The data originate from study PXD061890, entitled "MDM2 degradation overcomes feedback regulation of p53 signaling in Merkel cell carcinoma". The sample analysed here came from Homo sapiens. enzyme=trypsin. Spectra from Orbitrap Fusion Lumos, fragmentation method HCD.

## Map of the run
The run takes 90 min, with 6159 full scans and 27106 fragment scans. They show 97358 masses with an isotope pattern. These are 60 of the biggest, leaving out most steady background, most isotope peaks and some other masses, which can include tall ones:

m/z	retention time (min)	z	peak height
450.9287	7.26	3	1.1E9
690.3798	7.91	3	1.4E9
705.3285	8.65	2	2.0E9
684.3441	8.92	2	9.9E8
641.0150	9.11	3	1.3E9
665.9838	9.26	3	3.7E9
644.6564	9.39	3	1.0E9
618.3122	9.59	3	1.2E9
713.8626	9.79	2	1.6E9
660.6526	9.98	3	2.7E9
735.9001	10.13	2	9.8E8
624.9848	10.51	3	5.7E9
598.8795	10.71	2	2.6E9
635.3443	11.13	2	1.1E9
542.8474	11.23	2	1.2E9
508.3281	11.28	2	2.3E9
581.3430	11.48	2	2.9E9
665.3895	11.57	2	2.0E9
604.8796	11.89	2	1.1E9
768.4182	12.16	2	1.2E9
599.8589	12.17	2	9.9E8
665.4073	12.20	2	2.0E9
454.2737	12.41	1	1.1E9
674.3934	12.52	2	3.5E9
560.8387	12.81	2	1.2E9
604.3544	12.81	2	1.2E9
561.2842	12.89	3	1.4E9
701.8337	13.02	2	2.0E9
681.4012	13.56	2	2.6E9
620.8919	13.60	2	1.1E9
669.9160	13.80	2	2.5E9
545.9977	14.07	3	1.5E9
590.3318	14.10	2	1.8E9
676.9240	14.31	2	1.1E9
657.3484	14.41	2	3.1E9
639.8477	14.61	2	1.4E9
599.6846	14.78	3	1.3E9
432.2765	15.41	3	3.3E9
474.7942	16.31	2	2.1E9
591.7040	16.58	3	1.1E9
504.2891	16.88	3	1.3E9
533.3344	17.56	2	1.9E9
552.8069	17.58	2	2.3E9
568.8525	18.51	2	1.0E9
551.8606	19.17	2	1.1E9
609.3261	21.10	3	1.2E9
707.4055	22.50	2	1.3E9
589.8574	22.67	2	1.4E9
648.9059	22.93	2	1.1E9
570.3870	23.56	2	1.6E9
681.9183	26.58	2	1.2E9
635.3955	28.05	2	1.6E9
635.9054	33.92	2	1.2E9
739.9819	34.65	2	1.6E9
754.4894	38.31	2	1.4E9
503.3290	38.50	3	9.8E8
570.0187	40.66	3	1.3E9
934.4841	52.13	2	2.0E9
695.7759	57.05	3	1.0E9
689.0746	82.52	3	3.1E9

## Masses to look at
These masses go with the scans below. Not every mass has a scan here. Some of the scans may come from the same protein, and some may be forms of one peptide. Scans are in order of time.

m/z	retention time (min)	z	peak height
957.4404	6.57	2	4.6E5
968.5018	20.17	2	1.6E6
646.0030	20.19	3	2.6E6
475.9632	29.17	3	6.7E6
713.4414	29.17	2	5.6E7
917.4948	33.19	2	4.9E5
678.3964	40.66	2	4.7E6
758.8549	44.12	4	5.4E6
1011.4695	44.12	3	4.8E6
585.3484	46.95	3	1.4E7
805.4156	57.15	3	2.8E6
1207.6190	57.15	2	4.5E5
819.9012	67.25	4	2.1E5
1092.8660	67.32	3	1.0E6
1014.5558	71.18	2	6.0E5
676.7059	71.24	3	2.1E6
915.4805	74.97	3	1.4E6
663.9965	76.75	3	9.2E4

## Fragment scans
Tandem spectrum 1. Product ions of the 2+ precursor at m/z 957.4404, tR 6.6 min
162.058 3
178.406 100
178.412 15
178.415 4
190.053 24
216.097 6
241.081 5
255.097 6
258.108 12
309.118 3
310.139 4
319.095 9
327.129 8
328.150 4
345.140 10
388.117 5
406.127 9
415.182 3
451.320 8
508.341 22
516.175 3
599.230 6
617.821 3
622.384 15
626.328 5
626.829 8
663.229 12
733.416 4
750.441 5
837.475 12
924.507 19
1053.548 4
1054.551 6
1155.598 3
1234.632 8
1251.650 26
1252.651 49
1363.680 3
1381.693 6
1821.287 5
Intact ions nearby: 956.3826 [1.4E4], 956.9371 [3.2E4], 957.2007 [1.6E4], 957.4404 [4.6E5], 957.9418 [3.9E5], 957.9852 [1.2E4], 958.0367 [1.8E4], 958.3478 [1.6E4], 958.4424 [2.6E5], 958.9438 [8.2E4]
Best candidate: [Acetyl]-M[Oxidation]ESQEPTESSQNGK[TMTpro]
Confidence: 0.99
Other contenders: none close
Source protein: ADP-sugar pyrophosphatase (NUDT5, Q9UKK9)
Peak annotations: [(162.06, "a1+"), (190.05, "b1+"), (216.10, "int. SQ"), (255.10, "b2-CH4SO+"), (258.11, "int. QE"), (310.14, "int. EPT-H2O"), (319.10, "b2+"), (327.13, "int. ESQ-H2O"), (328.15, "int. EPT"), (345.14, "int. ESQ"), (388.12, "b3-H2O+"), (406.13, "b3+"), (415.18, "int. PTES"), (451.32, "y1+"), (508.34, "y2+"), (516.18, "b4-H2O+"), (599.23, "b5-CH4SO+"), (617.82, "y9-NH3++"), (622.38, "y3+"), (626.33, "y9++"), (626.83, "y9++ isotope"), (663.23, "b5+"), (733.42, "y4-NH3+"), (750.44, "y4+"), (837.48, "y5+"), (924.51, "y6+"), (1053.55, "y7+"), (1234.63, "y9-NH3+"), (1251.65, "y9+")]

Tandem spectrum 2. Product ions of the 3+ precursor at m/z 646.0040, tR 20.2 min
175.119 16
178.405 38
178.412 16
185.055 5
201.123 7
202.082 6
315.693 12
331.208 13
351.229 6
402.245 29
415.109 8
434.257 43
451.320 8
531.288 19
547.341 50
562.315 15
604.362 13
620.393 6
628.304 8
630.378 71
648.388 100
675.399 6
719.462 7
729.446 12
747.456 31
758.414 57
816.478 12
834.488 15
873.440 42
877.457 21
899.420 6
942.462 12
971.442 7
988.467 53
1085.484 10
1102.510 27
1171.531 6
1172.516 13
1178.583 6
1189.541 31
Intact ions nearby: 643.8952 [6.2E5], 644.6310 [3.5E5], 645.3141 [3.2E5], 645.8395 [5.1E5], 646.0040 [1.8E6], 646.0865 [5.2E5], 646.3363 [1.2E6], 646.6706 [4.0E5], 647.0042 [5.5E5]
Best candidate: [TMTpro]-ELTVSNN[Deamidated]DINEAGVR
Confidence: 0.99
Other contenders: none close
Source protein: Ribonuclease inhibitor (RNH1, P13489)
Peak annotations: [(175.12, "y1+"), (201.12, "int. TV"), (202.08, "int. SN"), (331.21, "y3+"), (402.25, "y4+"), (434.26, "b1+"), (531.29, "y5+"), (547.34, "b2+"), (620.39, "a3+"), (628.30, "y6-NH3+"), (630.38, "b3-H2O+"), (648.39, "b3+"), (719.46, "a4+"), (729.45, "b4-H2O+"), (747.46, "b4+"), (758.41, "y7+"), (816.48, "b5-H2O+"), (834.49, "b5+"), (873.44, "y8+"), (971.44, "y9-NH3+"), (988.47, "y9+"), (1085.48, "y10-NH3+"), (1102.51, "y10+"), (1171.53, "y11-H2O+"), (1172.52, "y11-NH3+"), (1178.58, "b8+"), (1189.54, "y11+")]

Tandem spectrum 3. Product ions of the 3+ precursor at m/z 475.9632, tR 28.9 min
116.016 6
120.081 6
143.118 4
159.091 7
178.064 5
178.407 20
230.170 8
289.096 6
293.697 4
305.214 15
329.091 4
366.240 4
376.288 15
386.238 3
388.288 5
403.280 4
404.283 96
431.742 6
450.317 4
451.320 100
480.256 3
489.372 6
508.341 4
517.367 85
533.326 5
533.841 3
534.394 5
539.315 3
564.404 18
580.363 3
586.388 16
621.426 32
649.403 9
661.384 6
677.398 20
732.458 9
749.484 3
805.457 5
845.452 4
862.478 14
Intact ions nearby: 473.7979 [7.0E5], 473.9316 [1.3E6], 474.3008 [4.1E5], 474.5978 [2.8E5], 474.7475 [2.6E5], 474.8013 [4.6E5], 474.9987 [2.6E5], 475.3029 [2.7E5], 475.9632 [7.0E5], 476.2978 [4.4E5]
Best candidate: [TMTpro]-VLC[Carbamidomethyl]QGLK[TMTpro]
Confidence: 0.99
Other contenders: none close
Source protein: Ribonuclease inhibitor (RNH1, P13489)
Peak annotations: [(289.10, "int. C[Carbamidomethyl]Q"), (305.21, "cleaved tag"), (376.29, "a1+"), (404.28, "b1+"), (451.32, "y1+"), (489.37, "a2+"), (517.37, "b2+"), (564.40, "y2+"), (621.43, "y3+"), (649.40, "a3+"), (677.40, "b3+"), (732.46, "y4-NH3+"), (749.48, "y4+"), (805.46, "b4+"), (845.45, "b5-NH3+"), (862.48, "b5+")]

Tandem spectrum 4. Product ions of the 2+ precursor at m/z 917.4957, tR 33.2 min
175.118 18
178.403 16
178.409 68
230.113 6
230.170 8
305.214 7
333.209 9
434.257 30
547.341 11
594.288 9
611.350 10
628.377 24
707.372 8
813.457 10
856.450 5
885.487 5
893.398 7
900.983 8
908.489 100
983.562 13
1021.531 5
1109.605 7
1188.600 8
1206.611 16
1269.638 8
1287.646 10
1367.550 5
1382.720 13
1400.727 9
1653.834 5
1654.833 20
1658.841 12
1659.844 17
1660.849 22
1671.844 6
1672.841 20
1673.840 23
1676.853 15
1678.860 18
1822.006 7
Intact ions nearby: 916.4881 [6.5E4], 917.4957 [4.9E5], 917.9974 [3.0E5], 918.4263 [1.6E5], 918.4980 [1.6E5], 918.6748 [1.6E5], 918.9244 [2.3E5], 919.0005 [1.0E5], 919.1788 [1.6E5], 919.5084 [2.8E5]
Best candidate: unassigned

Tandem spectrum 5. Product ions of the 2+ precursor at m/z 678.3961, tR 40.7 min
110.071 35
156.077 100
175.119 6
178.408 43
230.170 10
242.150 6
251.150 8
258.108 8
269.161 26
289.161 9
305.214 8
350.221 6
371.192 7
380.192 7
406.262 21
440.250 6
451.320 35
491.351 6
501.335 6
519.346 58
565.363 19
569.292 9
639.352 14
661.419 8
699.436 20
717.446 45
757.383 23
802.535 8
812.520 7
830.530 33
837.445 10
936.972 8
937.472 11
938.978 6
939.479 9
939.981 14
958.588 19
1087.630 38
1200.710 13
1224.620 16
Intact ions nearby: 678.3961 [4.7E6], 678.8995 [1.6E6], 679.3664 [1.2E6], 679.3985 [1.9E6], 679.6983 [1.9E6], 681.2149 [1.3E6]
Best candidate: [TMTpro]-TLPTLQELH
Confidence: 0.99
Other contenders: none close
Source protein: Ribonuclease inhibitor (RNH1, P13489)
Peak annotations: [(110.07, "Imm-H"), (156.08, "y1+"), (242.15, "int. LQ"), (251.15, "y2-H2O+"), (258.11, "int. QE"), (269.16, "y2+"), (305.21, "cleaved tag"), (371.19, "int. LQE"), (380.19, "y3-H2O+"), (406.26, "b1+"), (440.25, "int. PTLQ"), (491.35, "a2+"), (501.34, "b2-H2O+"), (519.35, "b2+"), (569.29, "int. PTLQE"), (639.35, "y5+"), (699.44, "b4-H2O+"), (717.45, "b4+"), (802.54, "a5+"), (812.52, "b5-H2O+"), (830.53, "b5+"), (837.45, "y7+"), (958.59, "b6+"), (1087.63, "b7+"), (1200.71, "b8+")]

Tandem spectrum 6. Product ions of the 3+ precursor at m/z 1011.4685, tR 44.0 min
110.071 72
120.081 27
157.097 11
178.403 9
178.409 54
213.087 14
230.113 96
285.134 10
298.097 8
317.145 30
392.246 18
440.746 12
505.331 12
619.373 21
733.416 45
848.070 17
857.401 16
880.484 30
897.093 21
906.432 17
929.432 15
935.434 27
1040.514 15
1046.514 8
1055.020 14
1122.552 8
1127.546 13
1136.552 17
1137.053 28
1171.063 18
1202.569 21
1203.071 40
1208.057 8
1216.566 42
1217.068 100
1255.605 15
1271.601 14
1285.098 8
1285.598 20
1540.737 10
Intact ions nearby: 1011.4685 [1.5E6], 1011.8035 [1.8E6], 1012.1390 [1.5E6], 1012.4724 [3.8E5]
Best candidate: [TMTpro]-SLNNFC[Carbamidomethyl]SQIGDDRPISYC[Carbamidomethyl]HFSPN
Confidence: 0.99
Other contenders: none close
Source protein: U4/U6 small nuclear ribonucleoprotein Prp4 (PRPF4, O43172)
Peak annotations: [(110.07, "Imm-H"), (120.08, "Imm-F"), (213.09, "y2-NH3+"), (230.11, "y2+"), (285.13, "int. HF"), (298.10, "int. C[Carbamidomethyl]H"), (317.15, "y3+"), (392.25, "b1+"), (505.33, "b2+"), (619.37, "b3+"), (733.42, "b4+"), (880.48, "b5+"), (906.43, "b13++"), (1040.51, "b6+"), (1046.51, "b16-NH3++"), (1055.02, "b16++"), (1127.55, "b7+"), (1136.55, "b17++"), (1137.05, "b17++ isotope"), (1208.06, "b18-NH3++"), (1216.57, "b18++"), (1217.07, "b18++ isotope"), (1255.61, "b8+"), (1285.10, "b19++"), (1285.60, "b19++ isotope"), (1540.74, "b11+")]

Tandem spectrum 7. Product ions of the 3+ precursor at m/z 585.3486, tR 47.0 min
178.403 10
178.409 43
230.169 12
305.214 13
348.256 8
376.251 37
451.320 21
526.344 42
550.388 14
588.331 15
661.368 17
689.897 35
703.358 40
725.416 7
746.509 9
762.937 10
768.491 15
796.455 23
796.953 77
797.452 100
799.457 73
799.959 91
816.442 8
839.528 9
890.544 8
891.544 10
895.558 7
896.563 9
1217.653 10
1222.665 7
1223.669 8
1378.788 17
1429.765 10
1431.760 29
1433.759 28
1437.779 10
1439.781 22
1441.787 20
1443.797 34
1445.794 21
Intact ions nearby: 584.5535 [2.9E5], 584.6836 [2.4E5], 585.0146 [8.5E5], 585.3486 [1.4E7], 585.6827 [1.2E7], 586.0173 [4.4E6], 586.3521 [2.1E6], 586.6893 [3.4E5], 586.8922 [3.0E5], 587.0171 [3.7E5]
Best candidate: none found

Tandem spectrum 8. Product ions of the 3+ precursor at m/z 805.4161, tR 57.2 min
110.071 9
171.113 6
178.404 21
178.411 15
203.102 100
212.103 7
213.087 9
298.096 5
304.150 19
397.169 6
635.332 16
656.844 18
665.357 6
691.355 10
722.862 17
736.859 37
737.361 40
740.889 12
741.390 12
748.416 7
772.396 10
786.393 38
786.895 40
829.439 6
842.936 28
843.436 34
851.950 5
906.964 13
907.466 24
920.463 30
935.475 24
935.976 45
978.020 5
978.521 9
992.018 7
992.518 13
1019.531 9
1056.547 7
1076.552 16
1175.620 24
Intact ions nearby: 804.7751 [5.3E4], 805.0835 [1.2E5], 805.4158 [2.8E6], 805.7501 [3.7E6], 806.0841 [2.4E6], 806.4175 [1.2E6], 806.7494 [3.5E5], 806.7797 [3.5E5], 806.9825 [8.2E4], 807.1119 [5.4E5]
Best candidate: [TMTpro]-SNELGDVGVHC[Carbamidomethyl]VLQGLQTPS
Confidence: 0.99
Other contenders: none close
Source protein: Ribonuclease inhibitor (RNH1, P13489)
Peak annotations: [(110.07, "Imm-H"), (171.11, "int. LG"), (203.10, "y2+"), (298.10, "int. HC[Carbamidomethyl]"), (304.15, "y3+"), (635.33, "b3+"), (656.84, "b10++"), (736.86, "b11++"), (737.36, "b11++ isotope"), (748.42, "b4+"), (786.39, "b12++"), (786.90, "b12++ isotope"), (842.94, "b13++"), (843.44, "b13++ isotope"), (906.96, "b14++"), (907.47, "b14++ isotope"), (920.46, "b6+"), (935.48, "b15++"), (935.98, "b15++ isotope"), (992.02, "b16++"), (992.52, "b16++ isotope"), (1019.53, "b7+"), (1076.55, "b8+"), (1175.62, "b9+")]

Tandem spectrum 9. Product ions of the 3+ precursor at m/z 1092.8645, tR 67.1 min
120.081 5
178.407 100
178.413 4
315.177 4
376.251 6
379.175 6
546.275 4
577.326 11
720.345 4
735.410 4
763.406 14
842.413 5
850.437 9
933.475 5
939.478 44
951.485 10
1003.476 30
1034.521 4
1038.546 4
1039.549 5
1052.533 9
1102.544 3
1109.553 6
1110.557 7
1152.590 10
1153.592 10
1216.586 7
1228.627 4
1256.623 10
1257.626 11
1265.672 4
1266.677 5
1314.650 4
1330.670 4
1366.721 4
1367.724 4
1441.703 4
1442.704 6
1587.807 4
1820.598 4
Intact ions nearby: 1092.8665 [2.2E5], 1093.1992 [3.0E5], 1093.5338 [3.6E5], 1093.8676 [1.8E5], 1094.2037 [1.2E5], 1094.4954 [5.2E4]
Best candidate: [TMTpro]-ASNWSTTGFGQGQGYTINVPWNQVGM[Oxidation]R
Confidence: 0.99
Other contenders: none close
Source protein: Protein deacetylase HDAC6 (HDAC6, Q9UBN7)
Peak annotations: [(120.08, "Imm-F"), (315.18, "y3-CH4SO+"), (376.25, "b1+"), (379.18, "y3+"), (577.33, "b3+"), (720.35, "y6+"), (735.41, "a4+"), (763.41, "b4+"), (850.44, "b5+"), (933.48, "b6-H2O+"), (939.48, "y8-CH4SO+"), (951.49, "b6+"), (1003.48, "y8+"), (1034.52, "b7-H2O+"), (1038.55, "y9-CH4SO+"), (1039.55, "y9-CH4SO+ isotope"), (1052.53, "b7+"), (1102.54, "y9+"), (1109.55, "b8+"), (1110.56, "b8+ isotope"), (1152.59, "y10-CH4SO+"), (1153.59, "y10-CH4SO+ isotope"), (1216.59, "y10+"), (1228.63, "a9+"), (1256.62, "b9+"), (1257.63, "b9+ isotope"), (1265.67, "y11-CH4SO+"), (1266.68, "y11-CH4SO+ isotope"), (1366.72, "y12-CH4SO+"), (1367.72, "y12-CH4SO+ isotope"), (1441.70, "b11+"), (1442.70, "b11+ isotope")]

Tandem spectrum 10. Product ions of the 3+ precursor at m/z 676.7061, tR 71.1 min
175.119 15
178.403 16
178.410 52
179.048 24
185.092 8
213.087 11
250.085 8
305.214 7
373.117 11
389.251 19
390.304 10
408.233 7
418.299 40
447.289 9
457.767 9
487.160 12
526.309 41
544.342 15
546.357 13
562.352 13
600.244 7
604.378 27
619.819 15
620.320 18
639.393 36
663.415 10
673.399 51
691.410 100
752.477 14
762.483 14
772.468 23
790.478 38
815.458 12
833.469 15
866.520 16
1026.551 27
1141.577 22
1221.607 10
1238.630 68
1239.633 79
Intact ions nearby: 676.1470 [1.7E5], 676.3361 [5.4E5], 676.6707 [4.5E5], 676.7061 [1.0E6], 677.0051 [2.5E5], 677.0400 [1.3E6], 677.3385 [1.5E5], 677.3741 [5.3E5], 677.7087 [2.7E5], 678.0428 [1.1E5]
Best candidate: [TMTpro]-LWSVPDC[Carbamidomethyl]NLLHTLR
Confidence: 0.99
Other contenders: none close
Source protein: U4/U6 small nuclear ribonucleoprotein Prp4 (PRPF4, O43172)
Peak annotations: [(175.12, "y1+"), (185.09, "int. PD-CO"), (213.09, "int. PD"), (305.21, "cleaved tag"), (373.12, "int. PDC[Carbamidomethyl]"), (389.25, "y3+"), (390.30, "a1+"), (418.30, "b1+"), (487.16, "int. PDC[Carbamidomethyl]N"), (526.31, "y4+"), (600.24, "int. PDC[Carbamidomethyl]NL"), (604.38, "b2+"), (619.82, "y10++"), (620.32, "y10++ isotope"), (639.39, "y5+"), (663.42, "a3+"), (673.40, "b3-H2O+"), (691.41, "b3+"), (752.48, "y6+"), (762.48, "a4+"), (772.47, "b4-H2O+"), (790.48, "b4+"), (866.52, "y7+"), (1026.55, "y8+"), (1141.58, "y9+"), (1221.61, "y10-NH3+"), (1238.63, "y10+"), (1239.63, "y10+ isotope")]

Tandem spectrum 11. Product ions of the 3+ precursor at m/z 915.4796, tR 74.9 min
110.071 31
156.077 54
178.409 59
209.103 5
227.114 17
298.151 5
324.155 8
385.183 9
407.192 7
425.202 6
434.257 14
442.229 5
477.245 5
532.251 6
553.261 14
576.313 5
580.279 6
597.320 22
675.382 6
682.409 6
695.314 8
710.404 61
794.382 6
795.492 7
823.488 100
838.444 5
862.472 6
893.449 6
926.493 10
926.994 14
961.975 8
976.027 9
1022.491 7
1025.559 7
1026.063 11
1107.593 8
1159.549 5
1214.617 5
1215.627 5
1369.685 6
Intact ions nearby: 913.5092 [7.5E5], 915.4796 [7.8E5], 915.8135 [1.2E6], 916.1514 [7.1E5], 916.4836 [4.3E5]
Best candidate: [TMTpro]-EYLLPPETQPLHEVVYFSAAH
Confidence: 0.99
Other contenders: none close
Source protein: Origin recognition complex subunit 3 (ORC3, Q9UBD5)
Peak annotations: [(110.07, "Imm-H"), (156.08, "y1+"), (209.10, "y2-H2O+"), (227.11, "y2+"), (298.15, "y3+"), (324.16, "int. PPE"), (385.18, "y4+"), (425.20, "int. PPET"), (434.26, "b1+"), (477.25, "int. PLHE"), (532.25, "y5+"), (553.26, "int. PPETQ"), (576.31, "int. PLHEV"), (580.28, "y10++"), (597.32, "b2+"), (675.38, "int. PLHEVV"), (682.41, "a3+"), (695.31, "y6+"), (710.40, "b3+"), (794.38, "y7+"), (795.49, "a4+"), (823.49, "b4+"), (893.45, "y8+"), (926.49, "b13++"), (926.99, "b13++ isotope"), (976.03, "b14++"), (1022.49, "y9+"), (1025.56, "b15++"), (1026.06, "b15++ isotope"), (1159.55, "y10+"), (1215.63, "b18-NH3++"), (1369.69, "y12+")]

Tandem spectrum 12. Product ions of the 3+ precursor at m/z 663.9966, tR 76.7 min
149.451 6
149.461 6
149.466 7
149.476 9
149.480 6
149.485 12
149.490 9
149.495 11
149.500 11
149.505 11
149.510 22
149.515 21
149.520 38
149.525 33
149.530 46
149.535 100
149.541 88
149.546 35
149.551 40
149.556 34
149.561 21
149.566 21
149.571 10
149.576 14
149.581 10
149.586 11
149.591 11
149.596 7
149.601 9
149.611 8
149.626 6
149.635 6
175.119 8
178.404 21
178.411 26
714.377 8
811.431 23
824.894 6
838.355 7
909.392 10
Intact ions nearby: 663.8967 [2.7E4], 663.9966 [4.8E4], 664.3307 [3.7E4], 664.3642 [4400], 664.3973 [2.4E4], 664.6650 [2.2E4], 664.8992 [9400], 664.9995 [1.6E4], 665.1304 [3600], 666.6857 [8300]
Best candidate: none found

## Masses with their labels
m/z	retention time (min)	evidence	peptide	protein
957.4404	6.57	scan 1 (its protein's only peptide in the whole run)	[Acetyl]-M[Oxidation]ESQEPTESSQNGK[TMTpro]	NUDT5 (rests on one peptide)
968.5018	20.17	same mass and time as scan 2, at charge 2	[TMTpro]-ELTVSNN[Deamidated]DINEAGVR	RNH1
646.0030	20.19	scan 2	[TMTpro]-ELTVSNN[Deamidated]DINEAGVR	RNH1
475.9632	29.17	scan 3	[TMTpro]-VLC[Carbamidomethyl]QGLK[TMTpro]	RNH1
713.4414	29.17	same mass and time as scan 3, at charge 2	[TMTpro]-VLC[Carbamidomethyl]QGLK[TMTpro]	RNH1
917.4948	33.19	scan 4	unknown	-
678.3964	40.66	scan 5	[TMTpro]-TLPTLQELH	RNH1
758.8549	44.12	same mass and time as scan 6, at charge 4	[TMTpro]-SLNNFC[Carbamidomethyl]SQIGDDRPISYC[Carbamidomethyl]HFSPN	PRPF4
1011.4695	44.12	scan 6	[TMTpro]-SLNNFC[Carbamidomethyl]SQIGDDRPISYC[Carbamidomethyl]HFSPN	PRPF4
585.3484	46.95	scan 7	unknown	-
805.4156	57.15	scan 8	[TMTpro]-SNELGDVGVHC[Carbamidomethyl]VLQGLQTPS	RNH1
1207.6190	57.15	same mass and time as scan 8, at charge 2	[TMTpro]-SNELGDVGVHC[Carbamidomethyl]VLQGLQTPS	RNH1
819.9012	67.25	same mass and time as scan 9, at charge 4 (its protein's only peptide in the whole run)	[TMTpro]-ASNWSTTGFGQGQGYTINVPWNQVGM[Oxidation]R	HDAC6 (rests on one peptide)
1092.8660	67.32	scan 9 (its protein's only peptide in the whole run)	[TMTpro]-ASNWSTTGFGQGQGYTINVPWNQVGM[Oxidation]R	HDAC6 (rests on one peptide)
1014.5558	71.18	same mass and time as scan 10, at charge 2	[TMTpro]-LWSVPDC[Carbamidomethyl]NLLHTLR	PRPF4
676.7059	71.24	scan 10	[TMTpro]-LWSVPDC[Carbamidomethyl]NLLHTLR	PRPF4
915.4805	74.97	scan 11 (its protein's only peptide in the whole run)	[TMTpro]-EYLLPPETQPLHEVVYFSAAH	ORC3 (rests on one peptide)
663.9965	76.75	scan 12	unknown	-

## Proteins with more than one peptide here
- Scans 2, 3, 5 and 8: 4 peptides of Ribonuclease inhibitor (RNH1, P13489). These scans cover residues 65-84, 111-119 and 174-195 of its 461 residues.
- Scans 6 and 10: 2 peptides of U4/U6 small nuclear ribonucleoprotein Prp4 (PRPF4, O43172). These scans cover residues 220-242 and 257-270 of its 522 residues.